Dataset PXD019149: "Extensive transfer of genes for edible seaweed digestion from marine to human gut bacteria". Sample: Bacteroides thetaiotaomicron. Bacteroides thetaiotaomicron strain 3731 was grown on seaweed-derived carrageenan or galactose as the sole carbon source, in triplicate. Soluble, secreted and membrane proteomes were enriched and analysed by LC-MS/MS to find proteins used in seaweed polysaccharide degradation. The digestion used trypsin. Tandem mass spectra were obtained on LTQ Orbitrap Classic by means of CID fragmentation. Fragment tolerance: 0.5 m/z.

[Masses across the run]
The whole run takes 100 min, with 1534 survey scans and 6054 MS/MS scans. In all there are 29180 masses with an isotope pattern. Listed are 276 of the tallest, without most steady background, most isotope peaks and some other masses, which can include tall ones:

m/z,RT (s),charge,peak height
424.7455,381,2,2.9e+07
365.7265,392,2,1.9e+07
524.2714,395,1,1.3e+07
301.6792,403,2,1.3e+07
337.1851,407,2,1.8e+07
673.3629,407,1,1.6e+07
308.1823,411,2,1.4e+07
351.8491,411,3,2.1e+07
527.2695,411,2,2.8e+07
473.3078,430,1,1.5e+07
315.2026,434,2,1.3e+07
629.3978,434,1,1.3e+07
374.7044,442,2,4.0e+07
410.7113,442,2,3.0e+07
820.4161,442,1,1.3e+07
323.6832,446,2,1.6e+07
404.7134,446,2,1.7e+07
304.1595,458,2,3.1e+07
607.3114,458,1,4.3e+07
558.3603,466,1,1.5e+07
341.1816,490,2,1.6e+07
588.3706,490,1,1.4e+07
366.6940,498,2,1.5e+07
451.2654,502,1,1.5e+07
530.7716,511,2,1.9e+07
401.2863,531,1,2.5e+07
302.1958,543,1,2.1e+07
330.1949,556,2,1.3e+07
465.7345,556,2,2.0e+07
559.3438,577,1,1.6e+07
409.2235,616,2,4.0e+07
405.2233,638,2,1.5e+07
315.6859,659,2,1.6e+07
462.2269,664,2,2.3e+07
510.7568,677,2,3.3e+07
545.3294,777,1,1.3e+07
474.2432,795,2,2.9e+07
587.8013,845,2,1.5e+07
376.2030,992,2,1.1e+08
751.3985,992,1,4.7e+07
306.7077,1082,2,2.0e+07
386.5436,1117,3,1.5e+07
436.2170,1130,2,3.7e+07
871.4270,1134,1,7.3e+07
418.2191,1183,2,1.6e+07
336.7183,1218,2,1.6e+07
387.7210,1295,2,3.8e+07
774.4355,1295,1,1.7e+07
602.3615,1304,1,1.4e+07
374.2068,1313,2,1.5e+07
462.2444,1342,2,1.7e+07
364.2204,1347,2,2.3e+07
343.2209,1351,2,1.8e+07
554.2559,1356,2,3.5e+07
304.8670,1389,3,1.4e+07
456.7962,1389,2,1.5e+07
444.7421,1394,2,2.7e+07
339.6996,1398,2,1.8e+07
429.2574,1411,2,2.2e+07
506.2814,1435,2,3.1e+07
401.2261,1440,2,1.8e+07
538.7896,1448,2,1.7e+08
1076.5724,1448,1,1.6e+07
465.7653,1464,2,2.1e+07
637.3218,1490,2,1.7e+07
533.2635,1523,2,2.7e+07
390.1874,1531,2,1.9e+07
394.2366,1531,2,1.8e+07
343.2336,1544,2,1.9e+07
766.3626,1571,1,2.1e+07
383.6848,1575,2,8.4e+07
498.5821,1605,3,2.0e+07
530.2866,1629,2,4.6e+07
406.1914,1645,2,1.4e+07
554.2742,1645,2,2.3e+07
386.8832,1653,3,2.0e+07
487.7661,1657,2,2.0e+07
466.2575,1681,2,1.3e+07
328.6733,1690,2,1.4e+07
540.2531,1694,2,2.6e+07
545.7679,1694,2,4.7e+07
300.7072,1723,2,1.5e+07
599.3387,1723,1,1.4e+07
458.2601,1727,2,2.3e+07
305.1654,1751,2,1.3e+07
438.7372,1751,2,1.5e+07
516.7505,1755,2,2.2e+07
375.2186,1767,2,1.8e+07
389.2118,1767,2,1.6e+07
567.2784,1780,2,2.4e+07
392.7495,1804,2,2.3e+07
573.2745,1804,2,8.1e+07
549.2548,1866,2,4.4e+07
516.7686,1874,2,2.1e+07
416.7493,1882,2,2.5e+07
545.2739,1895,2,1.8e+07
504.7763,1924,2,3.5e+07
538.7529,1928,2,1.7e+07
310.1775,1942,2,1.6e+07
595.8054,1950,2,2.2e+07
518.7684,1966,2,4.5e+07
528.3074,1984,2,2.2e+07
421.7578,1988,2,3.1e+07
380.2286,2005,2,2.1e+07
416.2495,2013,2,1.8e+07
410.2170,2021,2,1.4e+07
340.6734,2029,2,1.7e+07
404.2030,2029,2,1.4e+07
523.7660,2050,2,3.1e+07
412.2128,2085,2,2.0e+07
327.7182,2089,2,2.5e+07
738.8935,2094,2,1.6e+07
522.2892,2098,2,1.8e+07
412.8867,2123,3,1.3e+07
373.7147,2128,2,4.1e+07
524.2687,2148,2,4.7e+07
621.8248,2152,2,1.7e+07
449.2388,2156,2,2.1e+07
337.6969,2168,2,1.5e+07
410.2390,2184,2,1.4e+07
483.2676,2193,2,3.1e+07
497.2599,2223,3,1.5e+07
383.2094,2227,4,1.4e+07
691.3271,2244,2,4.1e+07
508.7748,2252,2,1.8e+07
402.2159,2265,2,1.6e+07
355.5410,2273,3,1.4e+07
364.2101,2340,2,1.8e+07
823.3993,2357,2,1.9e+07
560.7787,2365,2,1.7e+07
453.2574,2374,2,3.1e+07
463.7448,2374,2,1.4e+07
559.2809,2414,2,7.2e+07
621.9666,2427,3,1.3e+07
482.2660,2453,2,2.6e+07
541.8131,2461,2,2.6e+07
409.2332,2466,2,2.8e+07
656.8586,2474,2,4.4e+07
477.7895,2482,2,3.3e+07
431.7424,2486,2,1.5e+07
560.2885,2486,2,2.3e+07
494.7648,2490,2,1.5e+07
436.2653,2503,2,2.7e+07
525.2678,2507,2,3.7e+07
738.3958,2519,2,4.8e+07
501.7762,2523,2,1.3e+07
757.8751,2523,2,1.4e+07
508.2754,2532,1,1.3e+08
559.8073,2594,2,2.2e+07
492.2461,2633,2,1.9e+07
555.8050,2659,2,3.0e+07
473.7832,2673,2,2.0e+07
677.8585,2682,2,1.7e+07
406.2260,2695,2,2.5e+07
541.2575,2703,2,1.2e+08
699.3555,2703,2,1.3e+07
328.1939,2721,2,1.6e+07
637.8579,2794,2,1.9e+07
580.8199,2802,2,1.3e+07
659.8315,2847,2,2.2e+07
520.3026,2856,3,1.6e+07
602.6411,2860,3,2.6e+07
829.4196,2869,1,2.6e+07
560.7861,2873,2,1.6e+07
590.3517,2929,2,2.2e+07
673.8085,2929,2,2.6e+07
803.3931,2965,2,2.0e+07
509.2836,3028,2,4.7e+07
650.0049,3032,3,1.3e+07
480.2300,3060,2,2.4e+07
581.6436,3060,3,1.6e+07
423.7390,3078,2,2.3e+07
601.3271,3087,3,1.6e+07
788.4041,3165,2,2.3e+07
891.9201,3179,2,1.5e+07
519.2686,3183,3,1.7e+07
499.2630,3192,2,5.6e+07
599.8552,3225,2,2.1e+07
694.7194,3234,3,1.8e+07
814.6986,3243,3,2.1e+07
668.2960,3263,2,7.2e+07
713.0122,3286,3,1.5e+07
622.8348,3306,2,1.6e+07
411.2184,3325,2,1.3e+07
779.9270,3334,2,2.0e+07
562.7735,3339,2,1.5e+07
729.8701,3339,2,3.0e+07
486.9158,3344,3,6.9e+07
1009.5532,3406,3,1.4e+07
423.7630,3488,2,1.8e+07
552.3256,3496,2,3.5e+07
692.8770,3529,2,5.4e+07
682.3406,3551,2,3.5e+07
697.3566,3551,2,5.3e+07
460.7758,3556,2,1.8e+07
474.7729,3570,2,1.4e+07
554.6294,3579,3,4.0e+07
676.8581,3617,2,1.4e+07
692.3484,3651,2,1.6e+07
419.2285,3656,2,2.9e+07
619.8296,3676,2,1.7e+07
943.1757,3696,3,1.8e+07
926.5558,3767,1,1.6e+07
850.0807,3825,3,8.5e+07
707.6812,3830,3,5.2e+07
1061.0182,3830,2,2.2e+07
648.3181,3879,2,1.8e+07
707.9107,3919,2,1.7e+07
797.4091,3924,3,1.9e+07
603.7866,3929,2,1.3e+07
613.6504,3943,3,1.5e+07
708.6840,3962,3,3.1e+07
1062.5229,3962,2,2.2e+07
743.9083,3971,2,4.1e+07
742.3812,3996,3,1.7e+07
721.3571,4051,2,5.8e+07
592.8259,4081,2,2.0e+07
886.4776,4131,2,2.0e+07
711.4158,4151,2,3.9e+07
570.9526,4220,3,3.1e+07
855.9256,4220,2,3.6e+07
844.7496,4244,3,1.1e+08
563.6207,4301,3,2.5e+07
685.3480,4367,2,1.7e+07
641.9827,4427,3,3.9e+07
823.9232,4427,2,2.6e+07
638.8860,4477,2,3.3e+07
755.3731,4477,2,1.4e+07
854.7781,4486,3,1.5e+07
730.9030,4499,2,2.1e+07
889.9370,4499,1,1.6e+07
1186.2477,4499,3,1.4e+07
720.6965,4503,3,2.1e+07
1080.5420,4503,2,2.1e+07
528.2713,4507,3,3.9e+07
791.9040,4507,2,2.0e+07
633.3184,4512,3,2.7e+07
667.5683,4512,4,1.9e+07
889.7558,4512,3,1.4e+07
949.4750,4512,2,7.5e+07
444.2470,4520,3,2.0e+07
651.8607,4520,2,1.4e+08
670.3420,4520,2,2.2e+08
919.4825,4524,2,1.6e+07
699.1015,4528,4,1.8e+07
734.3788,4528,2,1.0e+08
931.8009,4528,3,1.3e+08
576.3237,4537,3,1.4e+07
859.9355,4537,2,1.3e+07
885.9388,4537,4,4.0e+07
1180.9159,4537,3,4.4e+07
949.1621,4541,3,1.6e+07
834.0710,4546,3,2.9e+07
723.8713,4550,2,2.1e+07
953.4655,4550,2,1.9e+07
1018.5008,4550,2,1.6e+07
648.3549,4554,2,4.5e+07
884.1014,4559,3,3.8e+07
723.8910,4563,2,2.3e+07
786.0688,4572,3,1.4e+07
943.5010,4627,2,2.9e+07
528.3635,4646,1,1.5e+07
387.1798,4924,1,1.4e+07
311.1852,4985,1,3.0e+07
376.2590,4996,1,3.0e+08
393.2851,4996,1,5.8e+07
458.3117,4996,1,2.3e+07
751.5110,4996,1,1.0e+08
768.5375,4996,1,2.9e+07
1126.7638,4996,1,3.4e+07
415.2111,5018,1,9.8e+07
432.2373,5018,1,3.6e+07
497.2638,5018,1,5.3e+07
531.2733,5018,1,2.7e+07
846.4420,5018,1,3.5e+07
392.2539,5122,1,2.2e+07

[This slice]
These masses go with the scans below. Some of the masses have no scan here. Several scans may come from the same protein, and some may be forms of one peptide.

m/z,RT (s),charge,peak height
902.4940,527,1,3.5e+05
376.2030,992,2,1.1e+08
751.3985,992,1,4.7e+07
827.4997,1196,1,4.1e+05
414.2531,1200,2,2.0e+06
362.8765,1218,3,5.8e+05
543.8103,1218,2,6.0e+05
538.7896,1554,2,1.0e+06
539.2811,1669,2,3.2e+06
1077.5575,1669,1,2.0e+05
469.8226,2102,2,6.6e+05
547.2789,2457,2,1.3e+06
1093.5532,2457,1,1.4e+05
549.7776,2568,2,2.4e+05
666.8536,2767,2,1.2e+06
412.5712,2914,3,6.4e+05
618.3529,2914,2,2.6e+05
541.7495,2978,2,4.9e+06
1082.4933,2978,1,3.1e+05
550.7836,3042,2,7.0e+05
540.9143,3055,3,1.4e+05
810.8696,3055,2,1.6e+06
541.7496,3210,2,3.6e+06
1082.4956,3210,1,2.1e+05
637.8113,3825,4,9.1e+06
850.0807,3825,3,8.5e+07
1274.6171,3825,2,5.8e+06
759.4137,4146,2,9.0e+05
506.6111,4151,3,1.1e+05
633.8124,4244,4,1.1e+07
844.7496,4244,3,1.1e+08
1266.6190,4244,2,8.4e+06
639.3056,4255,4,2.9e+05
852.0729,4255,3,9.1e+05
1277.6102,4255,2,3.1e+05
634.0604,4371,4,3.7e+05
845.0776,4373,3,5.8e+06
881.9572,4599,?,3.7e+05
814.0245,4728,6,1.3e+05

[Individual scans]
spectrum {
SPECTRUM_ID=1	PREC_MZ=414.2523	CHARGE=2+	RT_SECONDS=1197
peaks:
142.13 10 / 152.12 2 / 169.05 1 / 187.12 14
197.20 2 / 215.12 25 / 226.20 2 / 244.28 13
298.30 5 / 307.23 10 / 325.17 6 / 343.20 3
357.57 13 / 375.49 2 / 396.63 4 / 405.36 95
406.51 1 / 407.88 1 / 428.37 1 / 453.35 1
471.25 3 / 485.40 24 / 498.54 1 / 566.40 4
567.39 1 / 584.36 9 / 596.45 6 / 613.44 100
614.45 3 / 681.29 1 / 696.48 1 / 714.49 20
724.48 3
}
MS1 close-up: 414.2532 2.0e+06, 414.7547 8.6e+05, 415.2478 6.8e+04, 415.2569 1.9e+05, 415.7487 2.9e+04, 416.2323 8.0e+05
Ion assignments: 613.44: y6 | 405.36: precursor-18(2+) | 215.12: b2 | 485.40: y5 | 714.49: y7 | 187.12: a2 | 357.57: y3 or y7(2+) | 244.28: y2 | 307.23: y6(2+) | 584.36: b6 | 596.45: y6-17 | 325.17: b3-18 | 566.40: b6-18 | 614.45: y6 13C | 343.20: b3 | 471.25: b5 | 226.20: y2-18
Proposed sequence: ITQGALPK (99%)
Source protein: Thioredoxin (trxA, A0A0P0ET65)

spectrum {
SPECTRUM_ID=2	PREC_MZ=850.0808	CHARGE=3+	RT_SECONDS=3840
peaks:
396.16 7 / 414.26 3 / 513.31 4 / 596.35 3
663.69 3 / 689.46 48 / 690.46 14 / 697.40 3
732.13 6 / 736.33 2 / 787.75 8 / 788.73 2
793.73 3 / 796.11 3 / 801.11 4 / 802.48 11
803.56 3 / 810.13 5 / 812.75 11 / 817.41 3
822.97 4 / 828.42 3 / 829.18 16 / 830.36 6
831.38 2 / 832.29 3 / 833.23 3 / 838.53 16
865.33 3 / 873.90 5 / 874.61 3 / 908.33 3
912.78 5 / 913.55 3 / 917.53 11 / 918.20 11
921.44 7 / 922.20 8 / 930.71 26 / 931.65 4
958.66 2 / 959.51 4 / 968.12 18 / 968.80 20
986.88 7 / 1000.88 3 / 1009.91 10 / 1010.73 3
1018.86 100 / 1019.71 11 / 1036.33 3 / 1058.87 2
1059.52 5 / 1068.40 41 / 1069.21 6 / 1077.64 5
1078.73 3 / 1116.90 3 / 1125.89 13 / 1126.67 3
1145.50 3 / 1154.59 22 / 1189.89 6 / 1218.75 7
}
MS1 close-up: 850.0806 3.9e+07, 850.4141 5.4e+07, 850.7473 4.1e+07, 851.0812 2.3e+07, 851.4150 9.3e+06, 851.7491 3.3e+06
Ion assignments: 1018.86: y18(2+) | 689.46: y7 | 1068.40: y19(2+) | 930.71: y9 or b17(2+) | 968.12: y17(2+) | 690.46: y7 13C | 1125.89: y20(2+) | 917.53: y16(2+) | 812.75: y23(3+) | 802.48: y8 | 1009.91: y18-18(2+) or y18-17(2+) | 732.13: y13(2+) | 1077.64: y10 | 810.13: b15(2+) | 513.31: b6 | 803.56: y8 13C | 414.26: b5 | 596.35: b7-18 | 796.11: y14(2+) | 697.40: b8-18 | 1078.73: y10 13C | 958.66: b10
Proposed sequence: IGAGDVTTDQQHTM[Oxidation]FQLPFGAAAR (98%)
Source protein: Porin family protein (DW011_12395, A0A0P0FET4)

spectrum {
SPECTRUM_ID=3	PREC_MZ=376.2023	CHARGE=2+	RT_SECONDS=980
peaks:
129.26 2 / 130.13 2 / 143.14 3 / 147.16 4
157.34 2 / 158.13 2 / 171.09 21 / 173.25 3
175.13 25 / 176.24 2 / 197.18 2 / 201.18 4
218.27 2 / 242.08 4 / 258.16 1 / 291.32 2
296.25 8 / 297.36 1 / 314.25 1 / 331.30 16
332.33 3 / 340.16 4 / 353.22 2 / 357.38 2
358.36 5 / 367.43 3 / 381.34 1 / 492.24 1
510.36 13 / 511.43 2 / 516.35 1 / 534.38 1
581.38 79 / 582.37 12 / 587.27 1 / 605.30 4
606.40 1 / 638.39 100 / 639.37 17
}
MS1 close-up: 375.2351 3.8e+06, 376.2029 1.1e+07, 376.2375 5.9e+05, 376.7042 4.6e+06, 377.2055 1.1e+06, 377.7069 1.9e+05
Ion assignments: 638.39: y6 | 581.38: y5 | 171.09: b2 | 639.37: y6 13C | 510.36: y4 | 582.37: y5 13C | 605.30: b6 | 201.18: y2-17 | 147.16: y1 | 242.08: b3 | 367.43: precursor-18(2+) | 143.14: a2 | 218.27: y2 | 353.22: b4-18 | 511.43: y4 13C | 606.40: b6 13C
Proposed sequence: LGAEYAK (99%)
Source protein: Porin family protein (DW011_12395, A0A0P0FET4)

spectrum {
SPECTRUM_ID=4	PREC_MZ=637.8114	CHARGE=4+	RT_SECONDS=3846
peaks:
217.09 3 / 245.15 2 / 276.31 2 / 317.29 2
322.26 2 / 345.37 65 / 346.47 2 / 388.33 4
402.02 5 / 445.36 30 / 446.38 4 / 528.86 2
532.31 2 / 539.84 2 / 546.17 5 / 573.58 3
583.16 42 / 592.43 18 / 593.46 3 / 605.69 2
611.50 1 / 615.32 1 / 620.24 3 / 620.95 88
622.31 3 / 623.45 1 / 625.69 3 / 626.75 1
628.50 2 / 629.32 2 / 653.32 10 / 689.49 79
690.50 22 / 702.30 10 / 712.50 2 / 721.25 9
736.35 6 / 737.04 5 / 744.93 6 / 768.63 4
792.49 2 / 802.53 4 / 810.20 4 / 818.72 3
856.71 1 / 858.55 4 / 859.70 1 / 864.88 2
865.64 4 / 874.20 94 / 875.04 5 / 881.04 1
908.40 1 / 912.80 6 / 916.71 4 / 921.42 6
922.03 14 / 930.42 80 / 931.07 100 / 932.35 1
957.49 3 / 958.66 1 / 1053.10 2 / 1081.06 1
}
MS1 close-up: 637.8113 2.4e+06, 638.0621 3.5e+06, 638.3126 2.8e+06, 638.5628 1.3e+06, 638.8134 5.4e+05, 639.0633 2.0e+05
Ion assignments: 874.20: b16(2+) | 930.42: b17(2+) or y9 | 689.49: y7 | 345.37: y7(2+) | 445.36: y5 | 690.50: y7 13C | 592.43: y6 | 736.35: b14(2+) | 388.33: y4 | 802.53: y8 | 446.38: y5 13C | 593.46: y6 13C | 317.29: y3
Proposed sequence: IGAGDVTTDQQHTM[Oxidation]FQLPFGAAAR (98%)
Source protein: Porin family protein (DW011_12395, A0A0P0FET4)

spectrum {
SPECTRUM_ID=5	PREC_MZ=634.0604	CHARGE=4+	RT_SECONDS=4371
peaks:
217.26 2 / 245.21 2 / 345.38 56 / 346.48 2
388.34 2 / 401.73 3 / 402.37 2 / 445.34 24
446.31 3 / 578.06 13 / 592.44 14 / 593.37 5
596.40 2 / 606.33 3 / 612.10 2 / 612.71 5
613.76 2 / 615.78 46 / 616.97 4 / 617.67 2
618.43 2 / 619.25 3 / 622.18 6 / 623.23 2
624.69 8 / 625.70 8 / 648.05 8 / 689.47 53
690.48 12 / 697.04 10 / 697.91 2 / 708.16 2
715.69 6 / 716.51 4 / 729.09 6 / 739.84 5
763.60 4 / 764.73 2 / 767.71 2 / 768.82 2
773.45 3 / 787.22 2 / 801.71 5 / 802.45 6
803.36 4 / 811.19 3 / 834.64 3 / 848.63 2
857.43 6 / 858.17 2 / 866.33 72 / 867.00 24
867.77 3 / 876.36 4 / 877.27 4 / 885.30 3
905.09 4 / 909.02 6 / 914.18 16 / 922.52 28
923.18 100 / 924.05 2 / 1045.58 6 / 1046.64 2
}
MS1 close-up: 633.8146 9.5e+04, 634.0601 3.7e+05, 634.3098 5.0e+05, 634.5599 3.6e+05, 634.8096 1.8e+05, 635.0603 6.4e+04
Ion assignments: 866.33: b16(2+) | 345.38: y7(2+) | 689.47: y7 | 922.52: b17(2+) | 445.34: y5 | 592.44: y6 | 690.48: y7 13C | 593.37: y6 13C | 446.31: y5 13C | 388.34: y4
Proposed sequence: IGAGDVTTDQQHTMFQLPFGAAAR picked at isotope +1 (25%); or IGAGDVTTDQQ[Deamidated]HTMFQLPFGAAAR (20%); or IGAGDVTTDQ[Deamidated]QHTMFQLPFGAAAR (20%); or IGAGDVTTDQQHTMFQ[Deamidated]LPFGAAAR (20%)
Source protein: Porin family protein (DW011_12395, A0A0P0FET4)

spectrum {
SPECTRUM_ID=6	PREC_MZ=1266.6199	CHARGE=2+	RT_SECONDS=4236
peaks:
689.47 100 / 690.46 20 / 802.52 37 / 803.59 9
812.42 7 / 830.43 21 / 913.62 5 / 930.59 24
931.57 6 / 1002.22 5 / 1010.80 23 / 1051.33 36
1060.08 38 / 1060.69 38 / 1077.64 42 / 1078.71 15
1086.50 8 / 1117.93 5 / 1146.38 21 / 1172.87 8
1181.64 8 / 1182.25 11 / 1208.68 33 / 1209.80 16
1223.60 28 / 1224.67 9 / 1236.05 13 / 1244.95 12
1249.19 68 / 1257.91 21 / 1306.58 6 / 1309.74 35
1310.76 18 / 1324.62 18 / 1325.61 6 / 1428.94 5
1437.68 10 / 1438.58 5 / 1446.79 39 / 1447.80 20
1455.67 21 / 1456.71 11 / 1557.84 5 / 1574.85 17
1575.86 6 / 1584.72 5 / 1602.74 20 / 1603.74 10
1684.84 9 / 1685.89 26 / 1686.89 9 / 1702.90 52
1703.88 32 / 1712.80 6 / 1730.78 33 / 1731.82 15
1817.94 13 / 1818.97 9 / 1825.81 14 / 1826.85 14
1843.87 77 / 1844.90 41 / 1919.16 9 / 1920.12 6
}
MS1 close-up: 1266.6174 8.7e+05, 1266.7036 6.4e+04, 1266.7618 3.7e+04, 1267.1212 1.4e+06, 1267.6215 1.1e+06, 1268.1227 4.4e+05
Against scan 2, this peptide measures about 16.00 Da lighter. Shared peaks include scan 2's y7, y8 and y10. Shifted by that mass, divided by the ion's charge: that scan's y18(2+) to 1010.80, y19(2+) to 1060.08, y20(2+) to 1117.93.
Ion assignments: 689.47: y7 | 1843.87: b17 | 1702.90: y15 | 1077.64: y10 | 1844.90: b17 13C | 1446.79: y13 | 1060.08: y19(2+) | 802.52: y8 | 1309.74: y12 | 1208.68: y11 | 1730.78: b16 | 1703.88: y15 13C | 1223.60: b12 | 1685.89: y15-17 | 930.59: y9 | 1010.80: y18(2+) | 1257.91: precursor-18(2+) | 1455.67: b14 | 1146.38: y21(2+) | 830.43: b9 | 1602.74: b15 | 690.46: y7 13C | 1447.80: y13 13C | 1310.76: y12 13C | 1324.62: b13 | 1574.85: y14 | 1209.80: y11 13C | 1731.82: b16 13C | 1078.71: y10 13C | 1825.81: b17-18 | 1817.94: y16 | 1456.71: b14 13C | 1603.74: b15 13C | 1437.68: b14-18 | 1684.84: y15-18 | 1224.67: b12 13C | 1686.89: y15-17 13C | 803.59: y8 13C | 1919.16: y17 | 1818.97: y16 13C | 1181.64: y22(2+) | 1086.50: b11 | 812.42: b9-18 | 1306.58: b13-18 | 1575.86: y14 13C | 1920.12: y17 13C | 1325.61: b13 13C | 931.57: y9 13C | 1712.80: b16-18 | 1557.84: y14-17 | 913.62: y9-17 | 1117.93: y20(2+) | 1584.72: b15-18
Proposed sequence: IGAGDVTTDQQHTMFQLPFGAAAR (99%)
Source protein: Porin family protein (DW011_12395, A0A0P0FET4)

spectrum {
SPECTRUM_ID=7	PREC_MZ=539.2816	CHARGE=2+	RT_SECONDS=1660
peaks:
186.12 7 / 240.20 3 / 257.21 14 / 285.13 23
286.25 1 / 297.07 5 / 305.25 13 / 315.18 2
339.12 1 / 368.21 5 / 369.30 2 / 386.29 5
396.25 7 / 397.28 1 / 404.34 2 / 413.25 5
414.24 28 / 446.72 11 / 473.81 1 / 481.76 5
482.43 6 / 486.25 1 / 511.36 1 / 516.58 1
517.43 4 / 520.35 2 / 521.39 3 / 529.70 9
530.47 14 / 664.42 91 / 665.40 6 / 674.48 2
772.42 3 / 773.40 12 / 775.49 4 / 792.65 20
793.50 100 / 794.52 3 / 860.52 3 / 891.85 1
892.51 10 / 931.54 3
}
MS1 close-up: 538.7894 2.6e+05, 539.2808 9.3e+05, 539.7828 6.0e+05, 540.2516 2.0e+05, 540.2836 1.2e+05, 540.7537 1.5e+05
Ion assignments: 793.50: y7 | 664.42: y6 | 414.24: b5 | 285.13: b4 | 257.21: a4 | 530.47: precursor-18(2+) | 305.25: y3 | 773.40: b8 | 446.72: y8(2+) | 892.51: y8 | 186.12: b3 | 396.25: b5-18 | 482.43: y9(2+) | 665.40: y6 13C | 775.49: y7-18 | 794.52: y7 13C | 931.54: b10 | 860.52: b9 | 404.34: y4 | 511.36: b6
Proposed sequence: GGAVQ[Deamidated]PYVSAK (99%)
Source protein: Porin family protein (DW011_12395, A0A0P0FET4)

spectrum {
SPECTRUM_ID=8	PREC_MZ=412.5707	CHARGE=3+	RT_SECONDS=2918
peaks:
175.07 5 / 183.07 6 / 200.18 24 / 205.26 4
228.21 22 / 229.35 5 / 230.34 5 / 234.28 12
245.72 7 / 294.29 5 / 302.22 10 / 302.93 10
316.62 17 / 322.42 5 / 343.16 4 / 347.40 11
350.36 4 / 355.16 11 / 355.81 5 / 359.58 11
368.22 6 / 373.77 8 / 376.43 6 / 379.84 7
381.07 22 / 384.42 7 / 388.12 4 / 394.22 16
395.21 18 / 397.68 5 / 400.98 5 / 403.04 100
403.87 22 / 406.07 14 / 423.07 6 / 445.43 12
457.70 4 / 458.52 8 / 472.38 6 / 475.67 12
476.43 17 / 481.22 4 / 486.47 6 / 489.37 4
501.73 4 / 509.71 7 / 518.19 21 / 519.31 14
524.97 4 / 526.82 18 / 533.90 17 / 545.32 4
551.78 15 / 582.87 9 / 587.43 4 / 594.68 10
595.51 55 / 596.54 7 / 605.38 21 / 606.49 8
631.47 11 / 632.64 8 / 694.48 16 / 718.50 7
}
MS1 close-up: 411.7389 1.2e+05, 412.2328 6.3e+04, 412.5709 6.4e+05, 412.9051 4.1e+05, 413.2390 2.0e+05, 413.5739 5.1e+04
Ion assignments: 381.07: b7(2+) | 605.38: y5 | 476.43: y4 | 316.62: b6(2+) | 445.43: b8(2+) | 234.28: y2 | 347.40: y3 | 631.47: b6 | 582.87: y10(2+) | 606.49: y5 13C | 718.50: y6 | 322.42: b3
Proposed sequence: ALHPVLEELSK (99%)
Source protein: Thioredoxin (trxA, A0A0P0ET65)

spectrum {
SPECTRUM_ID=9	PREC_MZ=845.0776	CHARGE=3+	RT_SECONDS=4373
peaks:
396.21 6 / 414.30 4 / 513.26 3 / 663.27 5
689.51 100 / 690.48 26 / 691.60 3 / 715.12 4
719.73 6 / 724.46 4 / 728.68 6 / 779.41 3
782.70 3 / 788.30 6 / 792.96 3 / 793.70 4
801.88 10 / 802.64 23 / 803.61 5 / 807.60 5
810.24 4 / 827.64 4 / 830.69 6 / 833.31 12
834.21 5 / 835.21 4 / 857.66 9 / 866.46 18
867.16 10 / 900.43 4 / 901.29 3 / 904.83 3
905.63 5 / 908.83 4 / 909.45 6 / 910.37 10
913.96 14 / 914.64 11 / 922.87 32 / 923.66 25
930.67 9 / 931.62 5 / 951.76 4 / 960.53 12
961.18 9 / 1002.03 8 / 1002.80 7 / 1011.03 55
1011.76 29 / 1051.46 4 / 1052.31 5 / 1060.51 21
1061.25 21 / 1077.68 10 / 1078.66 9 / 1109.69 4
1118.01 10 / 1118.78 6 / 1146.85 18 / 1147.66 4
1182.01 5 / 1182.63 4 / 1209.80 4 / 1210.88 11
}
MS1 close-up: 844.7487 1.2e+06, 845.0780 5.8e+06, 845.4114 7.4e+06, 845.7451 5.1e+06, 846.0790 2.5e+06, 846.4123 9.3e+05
Against scan 6, the neutral mass is about 0.99 Da heavier. Shared peaks include that scan's b9, y7, y8, y18(2+), y20(2+) and y21(2+).
Ion assignments: 689.51: y7 | 1011.03: y18(2+) | 922.87: b17(2+) | 690.48: y7 13C | 802.64: y8 | 1060.51: y19(2+) or y10-18 | 1146.85: y21(2+) | 866.46: b16(2+) | 913.96: b17-18(2+) | 960.53: y17(2+) | 1210.88: y23(2+) | 1118.01: y20(2+) | 910.37: y16(2+) | 857.66: b16-18(2+) | 396.21: b5-18 | 830.69: b9 | 728.68: b14(2+) | 803.61: y8 13C | 1209.80: y11 | 724.46: y13(2+) | 414.30: b5 | 513.26: b6
Proposed sequence: IGAGDVTTDQQHTMFQ[Deamidated]LPFGAAAR (90%)
Source protein: Porin family protein (DW011_12395, A0A0P0FET4)

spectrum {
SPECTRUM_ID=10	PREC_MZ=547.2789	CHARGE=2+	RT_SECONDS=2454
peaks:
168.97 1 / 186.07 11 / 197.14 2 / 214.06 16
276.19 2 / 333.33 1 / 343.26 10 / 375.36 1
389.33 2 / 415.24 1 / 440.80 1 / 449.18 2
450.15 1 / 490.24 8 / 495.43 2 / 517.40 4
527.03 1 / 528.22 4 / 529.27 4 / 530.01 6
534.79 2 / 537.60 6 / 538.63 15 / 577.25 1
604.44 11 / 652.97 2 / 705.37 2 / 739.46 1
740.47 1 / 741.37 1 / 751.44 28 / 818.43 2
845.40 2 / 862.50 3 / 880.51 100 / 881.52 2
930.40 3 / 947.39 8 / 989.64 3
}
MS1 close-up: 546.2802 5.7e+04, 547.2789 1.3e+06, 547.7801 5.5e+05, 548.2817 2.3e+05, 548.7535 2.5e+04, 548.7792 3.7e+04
Ion assignments: 880.51: y7 | 751.44: y6 | 214.06: b2 | 538.63: precursor-18(2+) | 186.07: a2 | 604.44: y5 | 343.26: b3 | 490.24: b4 | 947.39: b8 | 517.40: y4 | 930.40: b8-17 | 862.50: y7-18 | 881.52: y7 13C | 818.43: b7 | 276.19: y2 | 705.37: b6 | 389.33: y3 | 197.14: b2-17
Proposed sequence: NVEFSQLEK (99%)
Source protein: DUF4292 domain-containing protein (K0H07_27700, A0AAW4ZB31)

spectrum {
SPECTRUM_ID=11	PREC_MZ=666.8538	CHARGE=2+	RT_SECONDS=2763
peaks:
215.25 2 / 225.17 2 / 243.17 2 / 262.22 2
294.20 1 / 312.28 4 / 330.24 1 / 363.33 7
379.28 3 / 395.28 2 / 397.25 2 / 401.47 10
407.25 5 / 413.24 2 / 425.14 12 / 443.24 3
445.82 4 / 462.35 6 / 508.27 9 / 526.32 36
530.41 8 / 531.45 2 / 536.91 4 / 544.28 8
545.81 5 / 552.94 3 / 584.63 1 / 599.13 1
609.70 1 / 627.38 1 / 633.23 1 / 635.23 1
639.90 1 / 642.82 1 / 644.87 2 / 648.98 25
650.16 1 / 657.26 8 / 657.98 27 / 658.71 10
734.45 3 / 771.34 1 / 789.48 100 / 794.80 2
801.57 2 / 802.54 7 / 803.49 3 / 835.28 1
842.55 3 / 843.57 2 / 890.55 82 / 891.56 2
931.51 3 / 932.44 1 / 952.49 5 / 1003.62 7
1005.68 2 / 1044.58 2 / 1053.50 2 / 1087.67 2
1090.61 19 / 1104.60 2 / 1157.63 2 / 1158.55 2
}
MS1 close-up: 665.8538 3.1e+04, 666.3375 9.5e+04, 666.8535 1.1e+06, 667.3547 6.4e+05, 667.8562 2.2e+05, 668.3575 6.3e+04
Ion assignments: 789.48: y7 | 890.55: y8 | 526.32: b5-18 | 657.98: precursor-18(2+) | 1090.61: y10 | 544.28: b5 | 363.33: y3 | 1003.62: y9 | 462.35: y4 | 952.49: b9-18 | 545.81: y10(2+) | 312.28: b3-18 | 445.82: y8(2+) | 443.24: b4 | 395.28: y7(2+) | 243.17: b2 | 262.22: y2 | 891.56: y8 13C
Proposed sequence: ELSITPTEVTSR (99%)
Source protein: DUF4292 domain-containing protein (K0H07_27700, A0AAW4ZB31)

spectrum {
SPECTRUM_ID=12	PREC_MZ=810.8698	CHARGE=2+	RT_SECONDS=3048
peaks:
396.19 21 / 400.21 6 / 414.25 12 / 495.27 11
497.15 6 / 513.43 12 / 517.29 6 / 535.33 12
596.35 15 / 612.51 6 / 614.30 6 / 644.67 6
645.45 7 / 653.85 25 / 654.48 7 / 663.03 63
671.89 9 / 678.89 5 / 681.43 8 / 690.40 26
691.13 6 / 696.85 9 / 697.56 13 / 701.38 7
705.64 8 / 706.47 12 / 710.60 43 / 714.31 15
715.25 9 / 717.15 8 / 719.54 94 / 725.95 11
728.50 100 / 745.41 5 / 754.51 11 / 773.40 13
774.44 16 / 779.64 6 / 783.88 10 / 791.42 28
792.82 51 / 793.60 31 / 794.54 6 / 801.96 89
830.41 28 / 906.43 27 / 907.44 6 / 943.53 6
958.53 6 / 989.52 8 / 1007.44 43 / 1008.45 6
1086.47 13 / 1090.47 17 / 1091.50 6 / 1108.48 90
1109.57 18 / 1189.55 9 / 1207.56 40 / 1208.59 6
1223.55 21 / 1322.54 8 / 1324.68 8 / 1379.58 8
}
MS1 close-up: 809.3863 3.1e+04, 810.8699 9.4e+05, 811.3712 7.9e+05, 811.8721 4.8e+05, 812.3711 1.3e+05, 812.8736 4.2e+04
Relative to scan 6, the neutral mass is about 911.50 Da lighter. Shared peaks include that scan's b9, b11, b12 and b13. Moved by the same mass, divided by the ion's charge: scan 6's y13 to 535.33 (y4 here), y15 to 791.42 (y6 here), y16 to 906.43 (y7 here), y17 to 1007.44 (y8 here), y21(2+) to 690.40 (y12(2+) here).
Ion assignments: 728.50: b14(2+) | 1108.48: y9 | 801.96: precursor-18(2+) | 663.03: b13(2+) | 1007.44: y8 | 1207.56: y10 | 791.42: y6 | 830.41: b9 | 906.43: y7 | 690.40: y12(2+) | 1223.55: b12 | 396.19: b5-18 | 1109.57: y9 13C | 1090.47: y9-18 | 596.35: b7-18 | 773.40: y6-18 | 1086.47: b11 | 414.25: b5 | 535.33: y4 | 725.95: y13(2+) | 754.51: y14(2+) | 495.27: b6-18 | 1189.55: y10-18 | 681.43: y12-18(2+) | 1324.68: b13 | 1322.54: y11 | 1379.58: y12 | 989.52: y8-18 | 517.29: y4-18 | 1208.59: y10 13C | 907.44: y7 13C | 958.53: b10 | 614.30: b7 | 1008.45: y8 13C | 745.41: y14-18(2+)
Proposed sequence: IGAGDVTTDQQHTMF (99%)
Source protein: Porin family protein (DW011_12395, A0A0P0FET4)

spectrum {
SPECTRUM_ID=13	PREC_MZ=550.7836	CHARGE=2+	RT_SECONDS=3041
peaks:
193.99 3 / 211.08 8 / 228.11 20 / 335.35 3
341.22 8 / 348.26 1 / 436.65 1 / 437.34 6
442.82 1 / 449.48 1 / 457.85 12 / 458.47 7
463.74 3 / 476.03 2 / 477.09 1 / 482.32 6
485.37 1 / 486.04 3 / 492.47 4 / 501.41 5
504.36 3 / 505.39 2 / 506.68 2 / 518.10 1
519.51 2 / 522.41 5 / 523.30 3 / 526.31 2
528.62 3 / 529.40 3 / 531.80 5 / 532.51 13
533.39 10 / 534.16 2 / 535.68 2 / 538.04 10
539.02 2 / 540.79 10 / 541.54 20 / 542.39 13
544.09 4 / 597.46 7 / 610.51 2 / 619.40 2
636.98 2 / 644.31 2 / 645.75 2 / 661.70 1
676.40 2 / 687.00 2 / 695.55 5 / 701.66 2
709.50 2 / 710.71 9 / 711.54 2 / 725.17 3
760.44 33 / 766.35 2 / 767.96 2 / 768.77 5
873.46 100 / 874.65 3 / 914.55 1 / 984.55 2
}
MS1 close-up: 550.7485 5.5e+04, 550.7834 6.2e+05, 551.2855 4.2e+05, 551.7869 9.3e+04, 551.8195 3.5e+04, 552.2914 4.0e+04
Ion assignments: 873.46: y7 | 760.44: y6 | 228.11: b2 | 541.54: precursor-18(2+) | 341.22: b3 | 211.08: b2-17 | 597.46: y5 | 482.32: y4 | 437.34: y7(2+) | 501.41: y8(2+) | 504.36: b4 | 335.35: y3 | 874.65: y7 13C
Proposed sequence: VQLYDFSTK (99%)
Source protein: DUF4292 domain-containing protein (K0H07_27700, A0AAW4ZB31)

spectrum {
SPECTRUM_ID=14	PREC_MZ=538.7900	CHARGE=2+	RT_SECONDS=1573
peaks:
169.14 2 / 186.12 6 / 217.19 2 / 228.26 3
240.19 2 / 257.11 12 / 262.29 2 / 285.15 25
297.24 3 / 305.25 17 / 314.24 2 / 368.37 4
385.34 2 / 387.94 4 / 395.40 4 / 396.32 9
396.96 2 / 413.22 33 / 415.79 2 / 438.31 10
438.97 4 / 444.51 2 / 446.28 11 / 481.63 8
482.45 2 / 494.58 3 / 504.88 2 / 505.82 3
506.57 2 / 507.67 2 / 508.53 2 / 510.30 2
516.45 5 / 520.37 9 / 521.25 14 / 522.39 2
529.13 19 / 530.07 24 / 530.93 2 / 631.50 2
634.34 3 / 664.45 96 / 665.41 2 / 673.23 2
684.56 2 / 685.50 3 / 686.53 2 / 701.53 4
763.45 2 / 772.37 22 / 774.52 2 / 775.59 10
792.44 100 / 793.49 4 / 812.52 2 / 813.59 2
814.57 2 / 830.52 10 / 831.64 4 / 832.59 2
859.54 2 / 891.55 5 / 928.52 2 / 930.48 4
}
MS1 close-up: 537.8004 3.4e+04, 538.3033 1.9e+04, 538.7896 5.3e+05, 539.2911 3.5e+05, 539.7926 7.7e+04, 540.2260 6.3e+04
Compared with scan 7, this peptide measures about 0.98 Da lighter. The peaks in common include that scan's b3, b4, y3, y6 and y8(2+).
Ion assignments: 792.44: y7 | 664.45: y6 | 413.22: b5 | 285.15: b4 | 530.07: precursor-18(2+) | 772.37: b8 | 305.25: y3 | 257.11: a4 | 446.28: y8(2+) | 186.12: b3 | 891.55: y8 | 793.49: y7 13C | 930.48: b10 | 665.41: y6 13C | 510.30: b6
Proposed sequence: GGAVQPYVSAK (99%)
Source protein: Porin family protein (DW011_12395, A0A0P0FET4)

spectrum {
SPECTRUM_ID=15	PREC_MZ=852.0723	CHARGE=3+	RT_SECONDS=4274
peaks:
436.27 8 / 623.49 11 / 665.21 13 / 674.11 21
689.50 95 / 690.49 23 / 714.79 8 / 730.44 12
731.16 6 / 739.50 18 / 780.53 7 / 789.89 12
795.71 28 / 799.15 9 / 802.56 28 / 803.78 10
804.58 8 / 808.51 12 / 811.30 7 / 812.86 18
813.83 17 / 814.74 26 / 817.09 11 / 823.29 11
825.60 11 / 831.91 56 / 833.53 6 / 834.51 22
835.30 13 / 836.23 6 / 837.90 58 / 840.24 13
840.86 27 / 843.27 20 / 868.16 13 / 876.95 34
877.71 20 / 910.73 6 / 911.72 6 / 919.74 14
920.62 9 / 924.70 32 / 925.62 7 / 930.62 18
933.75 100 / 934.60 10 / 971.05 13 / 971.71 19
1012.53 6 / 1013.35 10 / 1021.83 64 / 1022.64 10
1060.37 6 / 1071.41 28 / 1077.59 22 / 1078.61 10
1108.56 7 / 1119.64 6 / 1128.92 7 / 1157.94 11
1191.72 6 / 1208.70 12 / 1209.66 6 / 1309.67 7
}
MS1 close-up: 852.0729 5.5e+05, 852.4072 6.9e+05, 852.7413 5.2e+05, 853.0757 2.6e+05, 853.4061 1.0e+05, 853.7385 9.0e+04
Compared with scan 6, the neutral mass is about 21.97 Da heavier. Recurring here: that scan's y7, y8, y9, y10, y11 and y12. Shifted by that mass, divided by the ion's charge: that scan's b11 to 1108.56, y18(2+) to 1021.83, y19(2+) to 1071.41, y20(2+) to 1128.92.
Ion assignments: 933.75: b17(2+) | 689.50: y7 | 1021.83: y18(2+) | 876.95: b16(2+) | 924.70: b17-18(2+) | 795.71: y22(3+) | 1071.41: y19(2+) | 802.56: y8 | 814.74: y23(3+) | 690.49: y7 13C | 834.51: b9-18 | 1077.59: y10 | 674.11: b13(2+) | 739.50: b14(2+) | 930.62: y9 | 812.86: b15(2+) | 868.16: b16-18(2+) | 971.05: y17(2+) | 730.44: b14-18(2+) | 1208.70: y11 | 623.49: b12(2+) | 1078.61: y10 13C | 1128.92: y20(2+) | 1309.67: y12 | 1108.56: b11 | 1209.66: y11 13C | 911.72: y16-18(2+) | 1191.72: y11-17 | 1012.53: y18-18(2+)
Proposed sequence: IGAGDVTTDQQHTMFQLPFGAAAR with a sodium ion in place of a proton (+21.982 Da); the site is not settled (90%)
Source protein: Porin family protein (DW011_12395, A0A0P0FET4)

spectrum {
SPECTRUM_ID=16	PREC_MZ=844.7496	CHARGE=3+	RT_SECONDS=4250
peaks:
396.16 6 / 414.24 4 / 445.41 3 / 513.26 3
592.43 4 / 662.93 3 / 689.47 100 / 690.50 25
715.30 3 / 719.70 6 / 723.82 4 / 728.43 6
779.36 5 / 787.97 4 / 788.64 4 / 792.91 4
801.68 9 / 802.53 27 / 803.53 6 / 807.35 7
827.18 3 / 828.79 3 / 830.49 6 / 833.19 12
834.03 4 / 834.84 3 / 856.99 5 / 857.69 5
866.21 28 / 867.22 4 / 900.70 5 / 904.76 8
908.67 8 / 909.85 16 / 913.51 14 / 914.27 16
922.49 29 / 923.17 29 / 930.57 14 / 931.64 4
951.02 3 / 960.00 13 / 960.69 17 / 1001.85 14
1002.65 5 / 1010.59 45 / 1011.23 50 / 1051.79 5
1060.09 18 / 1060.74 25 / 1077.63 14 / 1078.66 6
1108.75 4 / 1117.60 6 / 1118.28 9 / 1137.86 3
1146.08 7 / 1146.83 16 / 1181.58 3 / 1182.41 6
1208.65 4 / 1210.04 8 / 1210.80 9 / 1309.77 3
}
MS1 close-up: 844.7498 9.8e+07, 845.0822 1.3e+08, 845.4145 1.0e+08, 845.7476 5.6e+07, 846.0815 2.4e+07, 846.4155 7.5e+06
The same neutral mass as scan 6, in a different charge state and at about the same time. Recurring here: that scan's y10, y11, y12, y18(2+), y19(2+), y20(2+), y21(2+) and y22(2+).
Ion assignments: 689.47: y7 | 1010.59: y18(2+) | 922.49: b17(2+) | 866.21: b16(2+) | 802.53: y8 | 690.50: y7 13C | 1060.09: y19(2+) | 909.85: y16(2+) | 1077.63: y10 | 913.51: y9-17 or b17-18(2+) | 930.57: y9 | 960.00: y17(2+) | 1210.04: y23(2+) | 1146.08: y21(2+) | 396.16: b5-18 | 830.49: b9 | 728.43: b14(2+) | 1117.60: y20(2+) | 803.53: y8 13C | 1078.66: y10 13C | 592.43: y6 | 414.24: b5 | 787.97: y14(2+) | 931.64: y9 13C | 1208.65: y11 | 1181.58: y22(2+) | 662.93: b13(2+) | 513.26: b6 | 445.41: y5 | 1309.77: y12
Proposed sequence: IGAGDVTTDQQHTMFQLPFGAAAR (99%)
Source protein: Porin family protein (DW011_12395, A0A0P0FET4)

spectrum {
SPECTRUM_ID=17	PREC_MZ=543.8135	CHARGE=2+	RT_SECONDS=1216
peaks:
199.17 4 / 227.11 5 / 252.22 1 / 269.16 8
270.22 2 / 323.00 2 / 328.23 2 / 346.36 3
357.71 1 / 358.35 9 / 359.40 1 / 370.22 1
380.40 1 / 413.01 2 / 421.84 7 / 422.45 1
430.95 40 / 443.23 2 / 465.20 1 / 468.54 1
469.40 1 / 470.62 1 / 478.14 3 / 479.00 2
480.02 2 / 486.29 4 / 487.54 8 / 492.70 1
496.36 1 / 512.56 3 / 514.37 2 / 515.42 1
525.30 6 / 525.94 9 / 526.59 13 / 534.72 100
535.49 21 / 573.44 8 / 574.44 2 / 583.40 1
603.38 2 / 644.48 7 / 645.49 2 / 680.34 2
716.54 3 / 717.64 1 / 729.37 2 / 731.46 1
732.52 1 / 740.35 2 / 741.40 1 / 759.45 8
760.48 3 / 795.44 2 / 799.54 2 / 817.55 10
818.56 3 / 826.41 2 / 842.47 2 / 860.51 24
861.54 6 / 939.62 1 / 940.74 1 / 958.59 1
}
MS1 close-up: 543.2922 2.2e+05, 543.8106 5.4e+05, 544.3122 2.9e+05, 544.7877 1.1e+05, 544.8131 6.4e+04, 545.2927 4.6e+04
Ion assignments: 534.72: precursor-18(2+) | 430.95: y9(2+) | 860.51: y9 | 358.35: y4 | 759.45: y8 | 487.54: y10(2+) | 644.48: y7 | 861.54: y9 13C | 227.11: b2 | 199.17: a2 | 760.48: y8 13C | 323.00: y7(2+) | 645.49: y7 13C | 443.23: b4 | 328.23: b3 | 826.41: b8 | 729.37: b7 | 359.40: y4 13C
Proposed sequence: LLTDASKPGGK (99%)
Source protein: DUF4292 domain-containing protein (K0H07_27700, A0AAW4ZB31)

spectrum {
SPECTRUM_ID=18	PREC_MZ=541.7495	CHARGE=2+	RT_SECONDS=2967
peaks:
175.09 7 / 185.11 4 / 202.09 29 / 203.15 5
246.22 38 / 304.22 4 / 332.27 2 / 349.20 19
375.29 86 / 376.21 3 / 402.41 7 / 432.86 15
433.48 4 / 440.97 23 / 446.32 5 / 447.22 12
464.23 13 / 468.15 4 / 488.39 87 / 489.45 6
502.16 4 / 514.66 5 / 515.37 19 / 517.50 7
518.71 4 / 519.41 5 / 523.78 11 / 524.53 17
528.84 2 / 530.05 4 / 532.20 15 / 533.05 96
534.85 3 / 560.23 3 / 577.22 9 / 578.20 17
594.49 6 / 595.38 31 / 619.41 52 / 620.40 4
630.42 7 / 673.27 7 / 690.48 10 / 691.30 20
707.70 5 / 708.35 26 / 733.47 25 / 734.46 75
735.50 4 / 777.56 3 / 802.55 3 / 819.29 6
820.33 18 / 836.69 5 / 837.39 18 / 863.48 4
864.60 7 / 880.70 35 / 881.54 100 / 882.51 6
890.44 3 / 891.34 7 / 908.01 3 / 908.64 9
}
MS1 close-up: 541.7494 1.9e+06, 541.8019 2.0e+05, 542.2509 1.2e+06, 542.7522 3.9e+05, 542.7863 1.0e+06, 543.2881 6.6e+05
Ion assignments: 881.54: y7 | 533.05: precursor-18(2+) | 488.39: y4 | 375.29: y3 | 734.46: y6 | 619.41: y5 | 246.22: y2 | 595.38: b5 | 202.09: b2 | 708.35: b6 | 691.30: b6-17 | 349.20: b3 | 837.39: b7 | 820.33: b7-17 | 578.20: b5-17 | 464.23: b4 | 447.22: b4-17 | 577.22: b5-18 | 175.09: y1 | 891.34: b8-17 | 489.45: y4 13C | 882.51: y7 13C | 446.32: b4-18 | 735.50: y6 13C | 863.48: y7-18 | 620.40: y5 13C | 185.11: b2-17 | 890.44: b8-18 | 376.21: y3 13C | 332.27: b3-17
Proposed sequence: SNFN[Deamidated]MLEAR (98%)
Source protein: Porin family protein (DW011_12395, A0A0P0FET4)

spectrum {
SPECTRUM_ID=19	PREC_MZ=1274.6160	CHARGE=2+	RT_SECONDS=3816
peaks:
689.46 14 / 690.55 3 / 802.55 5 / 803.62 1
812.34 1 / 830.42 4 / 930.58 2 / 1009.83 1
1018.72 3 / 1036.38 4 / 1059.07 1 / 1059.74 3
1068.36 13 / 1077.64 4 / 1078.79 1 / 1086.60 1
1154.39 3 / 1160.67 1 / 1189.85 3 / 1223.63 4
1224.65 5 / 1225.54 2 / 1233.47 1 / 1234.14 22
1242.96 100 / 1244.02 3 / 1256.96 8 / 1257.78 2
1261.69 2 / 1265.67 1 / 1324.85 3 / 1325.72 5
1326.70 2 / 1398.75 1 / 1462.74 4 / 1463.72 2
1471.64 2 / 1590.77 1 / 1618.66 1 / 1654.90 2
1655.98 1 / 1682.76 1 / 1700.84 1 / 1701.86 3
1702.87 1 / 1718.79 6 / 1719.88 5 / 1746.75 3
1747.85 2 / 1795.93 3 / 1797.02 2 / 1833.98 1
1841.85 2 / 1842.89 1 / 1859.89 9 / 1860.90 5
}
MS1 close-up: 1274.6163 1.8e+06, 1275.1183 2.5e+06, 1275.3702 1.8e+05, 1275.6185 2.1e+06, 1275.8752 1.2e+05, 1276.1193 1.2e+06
Same neutral mass as scan 2, in a different charge state and at about the same time. Recurring here: that scan's y7, y8, y10 and y18(2+).
Ion assignments: 689.46: y7 | 1068.36: y19(2+) or b11-18 | 1859.89: b17 | 802.55: y8 | 1860.90: b17 13C | 1224.65: y11 | 1325.72: y12 | 830.42: b9 | 1223.63: b12 | 1462.74: y13 | 1077.64: y10 | 1746.75: b16 | 690.55: y7 13C | 1701.86: y15-17 | 1018.72: y18(2+) | 1189.85: y22(2+) | 1225.54: y11 13C | 1463.72: y13 13C | 1326.70: y12 13C | 1747.85: b16 13C | 1471.64: b14 | 1841.85: b17-18 | 803.62: y8 13C | 1078.79: y10 13C | 1702.87: y15-17 13C
Proposed sequence: IGAGDVTTDQQHTM[Oxidation]FQLPFGAAAR (99%)
Source protein: Porin family protein (DW011_12395, A0A0P0FET4)

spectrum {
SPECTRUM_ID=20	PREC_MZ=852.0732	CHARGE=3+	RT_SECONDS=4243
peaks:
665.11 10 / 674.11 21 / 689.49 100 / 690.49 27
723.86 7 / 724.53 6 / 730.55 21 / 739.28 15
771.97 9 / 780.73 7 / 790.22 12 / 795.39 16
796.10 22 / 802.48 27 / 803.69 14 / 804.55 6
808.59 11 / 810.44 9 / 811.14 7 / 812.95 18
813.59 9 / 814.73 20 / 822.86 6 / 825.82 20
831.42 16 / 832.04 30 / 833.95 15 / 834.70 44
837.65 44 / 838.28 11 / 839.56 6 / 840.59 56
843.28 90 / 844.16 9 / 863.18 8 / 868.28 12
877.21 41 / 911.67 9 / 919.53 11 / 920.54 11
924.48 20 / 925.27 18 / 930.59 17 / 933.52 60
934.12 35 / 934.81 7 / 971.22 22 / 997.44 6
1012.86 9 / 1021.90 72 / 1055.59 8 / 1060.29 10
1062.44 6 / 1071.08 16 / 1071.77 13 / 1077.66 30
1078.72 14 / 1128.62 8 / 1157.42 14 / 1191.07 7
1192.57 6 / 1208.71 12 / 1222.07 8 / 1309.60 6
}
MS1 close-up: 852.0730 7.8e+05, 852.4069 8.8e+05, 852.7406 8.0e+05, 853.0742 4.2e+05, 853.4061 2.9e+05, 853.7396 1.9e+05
The same precursor as scan 15. Shared peaks include scan 15's y10, y11, y12, y17(2+), y18(2+), y19(2+), y20(2+) and y23(3+).
Ion assignments: 689.49: y7 | 1021.90: y18(2+) | 933.52: b17(2+) | 877.21: b16(2+) | 1077.66: y10 | 802.48: y8 | 690.49: y7 13C | 971.22: y17(2+) | 730.55: b14-18(2+) | 674.11: b13(2+) | 814.73: y23(3+) | 812.95: b15(2+) | 930.59: y9 | 1071.08: y19(2+) | 739.28: b14(2+) | 1157.42: y21(2+) | 1078.72: y10 13C | 1208.71: y11 | 771.97: y21(3+) | 1128.62: y20(2+) | 1055.59: b19(2+) | 723.86: y13(2+) | 1192.57: y22(2+) | 1309.60: y12
Proposed sequence: IGAGDVTTDQQHTMFQLPFGAAAR and a sodium ion in place of a proton (+21.982 Da), position not fixed by the fragments (90%)
Source protein: Porin family protein (DW011_12395, A0A0P0FET4)

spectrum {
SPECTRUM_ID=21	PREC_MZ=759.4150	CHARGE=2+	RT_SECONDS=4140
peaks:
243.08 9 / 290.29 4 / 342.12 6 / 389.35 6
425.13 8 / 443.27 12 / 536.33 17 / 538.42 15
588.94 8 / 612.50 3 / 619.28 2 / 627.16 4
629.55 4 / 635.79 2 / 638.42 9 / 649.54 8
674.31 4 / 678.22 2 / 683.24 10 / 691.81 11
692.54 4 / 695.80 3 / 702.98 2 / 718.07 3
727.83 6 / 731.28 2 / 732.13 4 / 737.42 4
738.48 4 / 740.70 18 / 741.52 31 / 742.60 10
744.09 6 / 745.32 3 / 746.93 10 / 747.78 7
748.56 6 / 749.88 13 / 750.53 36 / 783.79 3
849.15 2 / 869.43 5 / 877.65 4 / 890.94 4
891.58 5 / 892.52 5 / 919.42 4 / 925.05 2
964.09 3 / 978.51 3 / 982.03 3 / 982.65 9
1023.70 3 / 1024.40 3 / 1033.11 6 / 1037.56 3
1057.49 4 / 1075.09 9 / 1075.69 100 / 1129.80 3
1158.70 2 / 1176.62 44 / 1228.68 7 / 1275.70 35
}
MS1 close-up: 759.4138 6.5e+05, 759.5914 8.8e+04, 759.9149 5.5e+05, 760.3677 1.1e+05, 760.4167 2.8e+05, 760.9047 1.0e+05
Ion assignments: 1075.69: y9 | 1176.62: y10 | 750.53: precursor-18(2+) | 1275.70: y11 | 536.33: y4 | 538.42: y9(2+) | 443.27: b4 | 243.08: b2 | 638.42: y11(2+) | 982.65: b9 | 588.94: y10(2+) | 649.54: y5 | 425.13: b4-18 | 1228.68: b11 | 342.12: b3 | 389.35: y3 | 869.43: b8 | 290.29: y2 | 877.65: y7 | 978.51: y8 | 1129.80: b10 | 702.98: y12(2+) | 1158.70: y10-18
Proposed sequence: IEVTPTEVLFVDR (99%)
Source protein: DUF4292 domain-containing protein (K0H07_27700, A0AAW4ZB31)

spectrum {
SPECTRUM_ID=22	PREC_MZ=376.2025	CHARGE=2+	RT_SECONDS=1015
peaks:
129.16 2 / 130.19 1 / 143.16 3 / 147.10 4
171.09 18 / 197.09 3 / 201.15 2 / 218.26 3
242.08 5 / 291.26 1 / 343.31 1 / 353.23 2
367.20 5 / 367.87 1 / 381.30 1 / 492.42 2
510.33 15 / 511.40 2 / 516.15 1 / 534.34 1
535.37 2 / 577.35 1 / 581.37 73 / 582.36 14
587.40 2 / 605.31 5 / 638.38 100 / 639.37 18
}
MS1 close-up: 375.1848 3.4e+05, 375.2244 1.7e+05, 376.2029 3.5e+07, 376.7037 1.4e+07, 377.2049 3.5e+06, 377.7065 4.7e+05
The same precursor as scan 3. The peaks in common include scan 3's b2, b3, b6, y1, y2, y4, y5 and y6.
Ion assignments: 638.38: y6 | 581.37: y5 | 171.09: b2 | 639.37: y6 13C | 510.33: y4 | 582.36: y5 13C | 605.31: b6 | 242.08: b3 | 367.20: precursor-18(2+) | 147.10: y1 | 218.26: y2 | 143.16: a2 | 353.23: b4-18 | 511.40: y4 13C | 381.30: y3 | 534.34: b5
Proposed sequence: LGAEYAK (99%)
Source protein: Porin family protein (DW011_12395, A0A0P0FET4)

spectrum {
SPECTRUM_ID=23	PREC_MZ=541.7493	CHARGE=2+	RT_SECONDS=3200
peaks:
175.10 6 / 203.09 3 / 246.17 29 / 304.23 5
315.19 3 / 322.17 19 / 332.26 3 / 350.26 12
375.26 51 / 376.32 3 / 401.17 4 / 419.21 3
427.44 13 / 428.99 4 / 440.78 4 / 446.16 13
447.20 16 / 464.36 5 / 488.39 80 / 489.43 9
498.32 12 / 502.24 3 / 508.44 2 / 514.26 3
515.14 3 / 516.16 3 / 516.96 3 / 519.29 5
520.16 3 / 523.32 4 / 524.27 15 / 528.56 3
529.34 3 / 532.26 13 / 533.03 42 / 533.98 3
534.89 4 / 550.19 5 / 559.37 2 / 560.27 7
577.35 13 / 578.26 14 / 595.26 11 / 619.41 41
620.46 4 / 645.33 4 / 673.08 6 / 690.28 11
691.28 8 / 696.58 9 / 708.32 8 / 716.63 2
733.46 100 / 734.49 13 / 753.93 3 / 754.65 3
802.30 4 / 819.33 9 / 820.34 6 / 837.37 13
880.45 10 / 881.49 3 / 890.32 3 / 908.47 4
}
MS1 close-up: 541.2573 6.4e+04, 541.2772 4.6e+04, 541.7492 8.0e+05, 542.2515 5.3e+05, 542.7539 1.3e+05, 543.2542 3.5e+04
Same precursor as scan 18, but 4 min later. A modification may sit on another residue here, which would move the fragments between the two sites. Recurring here: that scan's b4, b5, b6, b7, y2, y3, y4 and y5.
Ion assignments: 733.46: y6 | 488.39: y4 | 375.26: y3 | 533.03: precursor-18(2+) | 619.41: y5 | 246.17: y2 | 322.17: a3 | 447.20: b4-17 | 578.26: b5-17 | 734.49: y6 13C | 577.35: b5-18 | 837.37: b7 | 446.16: b4-18 | 498.32: y8(2+) | 350.26: b3 | 690.28: b6-18 | 595.26: b5 | 880.45: y7 | 819.33: b7-18 | 489.43: y4 13C | 708.32: b6 | 464.36: b4 | 620.46: y5 13C | 440.78: y7(2+) | 908.47: b8 | 203.09: b2 | 881.49: y7 13C | 890.32: b8-18 | 332.26: b3-18 | 376.32: y3 13C
Proposed sequence: SN[Deamidated]FNMLEAR (99%)
Source protein: Porin family protein (DW011_12395, A0A0P0FET4)

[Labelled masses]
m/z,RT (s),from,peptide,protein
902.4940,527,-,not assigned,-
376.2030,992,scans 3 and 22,LGAEYAK,Porin family protein (A0A0P0FET4)
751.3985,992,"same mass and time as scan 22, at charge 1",LGAEYAK,Porin family protein (A0A0P0FET4)
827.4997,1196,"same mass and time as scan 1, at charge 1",ITQGALPK,trxA
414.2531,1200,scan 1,ITQGALPK,trxA
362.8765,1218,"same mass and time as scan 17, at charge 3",LLTDASKPGGK,DUF4292 domain-containing protein (A0AAW4ZB31)
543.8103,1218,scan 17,LLTDASKPGGK,DUF4292 domain-containing protein (A0AAW4ZB31)
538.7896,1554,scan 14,GGAVQPYVSAK,Porin family protein (A0A0P0FET4)
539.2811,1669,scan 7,GGAVQ[Deamidated]PYVSAK,Porin family protein (A0A0P0FET4)
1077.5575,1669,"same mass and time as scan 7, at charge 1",GGAVQ[Deamidated]PYVSAK,Porin family protein (A0A0P0FET4)
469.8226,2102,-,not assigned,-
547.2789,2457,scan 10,NVEFSQLEK,DUF4292 domain-containing protein (A0AAW4ZB31)
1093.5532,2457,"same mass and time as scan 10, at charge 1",NVEFSQLEK,DUF4292 domain-containing protein (A0AAW4ZB31)
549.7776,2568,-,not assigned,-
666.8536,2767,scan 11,ELSITPTEVTSR,DUF4292 domain-containing protein (A0AAW4ZB31)
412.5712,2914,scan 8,ALHPVLEELSK,trxA
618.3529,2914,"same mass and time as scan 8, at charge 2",ALHPVLEELSK,trxA
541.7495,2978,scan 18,SNFN[Deamidated]MLEAR,Porin family protein (A0A0P0FET4)
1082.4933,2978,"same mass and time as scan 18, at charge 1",SNFN[Deamidated]MLEAR,Porin family protein (A0A0P0FET4)
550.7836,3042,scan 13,VQLYDFSTK,DUF4292 domain-containing protein (A0AAW4ZB31)
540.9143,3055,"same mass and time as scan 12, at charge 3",IGAGDVTTDQQHTMF,Porin family protein (A0A0P0FET4)
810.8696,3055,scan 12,IGAGDVTTDQQHTMF,Porin family protein (A0A0P0FET4)
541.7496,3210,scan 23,SN[Deamidated]FNMLEAR,Porin family protein (A0A0P0FET4)
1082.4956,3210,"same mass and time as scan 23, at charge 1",SN[Deamidated]FNMLEAR,Porin family protein (A0A0P0FET4)
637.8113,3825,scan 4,IGAGDVTTDQQHTM[Oxidation]FQLPFGAAAR,Porin family protein (A0A0P0FET4)
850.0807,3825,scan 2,IGAGDVTTDQQHTM[Oxidation]FQLPFGAAAR,Porin family protein (A0A0P0FET4)
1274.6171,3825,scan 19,IGAGDVTTDQQHTM[Oxidation]FQLPFGAAAR,Porin family protein (A0A0P0FET4)
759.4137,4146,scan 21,IEVTPTEVLFVDR,DUF4292 domain-containing protein (A0AAW4ZB31)
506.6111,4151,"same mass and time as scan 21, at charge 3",IEVTPTEVLFVDR,DUF4292 domain-containing protein (A0AAW4ZB31)
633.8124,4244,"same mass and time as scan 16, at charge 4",IGAGDVTTDQQHTMFQLPFGAAAR,Porin family protein (A0A0P0FET4)
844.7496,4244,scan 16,IGAGDVTTDQQHTMFQLPFGAAAR,Porin family protein (A0A0P0FET4)
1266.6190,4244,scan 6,IGAGDVTTDQQHTMFQLPFGAAAR,Porin family protein (A0A0P0FET4)
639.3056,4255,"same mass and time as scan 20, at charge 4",IGAGDVTTDQQHTMFQLPFGAAAR + a sodium ion in place of a proton (+21.982 Da) (site open),Porin family protein (A0A0P0FET4)
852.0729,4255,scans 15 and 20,IGAGDVTTDQQHTMFQLPFGAAAR + a sodium ion in place of a proton (+21.982 Da) (site open),Porin family protein (A0A0P0FET4)
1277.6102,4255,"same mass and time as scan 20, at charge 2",IGAGDVTTDQQHTMFQLPFGAAAR with a sodium ion in place of a proton (+21.982 Da); the site is not settled,Porin family protein (A0A0P0FET4)
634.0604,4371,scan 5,IGAGDVTTDQQHTMFQLPFGAAAR picked at isotope +1 (modification uncertain),Porin family protein (A0A0P0FET4)
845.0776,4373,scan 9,IGAGDVTTDQQHTMFQ[Deamidated]LPFGAAAR,Porin family protein (A0A0P0FET4)
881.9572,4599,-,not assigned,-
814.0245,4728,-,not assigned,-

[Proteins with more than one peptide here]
- Scans 1 and 8: 2 peptides of Thioredoxin (trxA, A0A0P0ET65). These scans cover residues 86-96 and 138-145 of its 164 residues.
- Scans 2, 3, 4, 5, 6, 7, 9, 12, 14, 15, 16, 18, 19, 20, 22 and 23: 5 peptides of Porin family protein (DW011_12395, A0A0P0FET4). These scans cover residues 92-115, 121-138 and 141-149 of its 208 residues.
- Scans 10, 11, 13, 17 and 21: 5 peptides of DUF4292 domain-containing protein (K0H07_27700, A0AAW4ZB31). These scans cover residues 87-99, 119-138 and 156-176 of its 193 residues.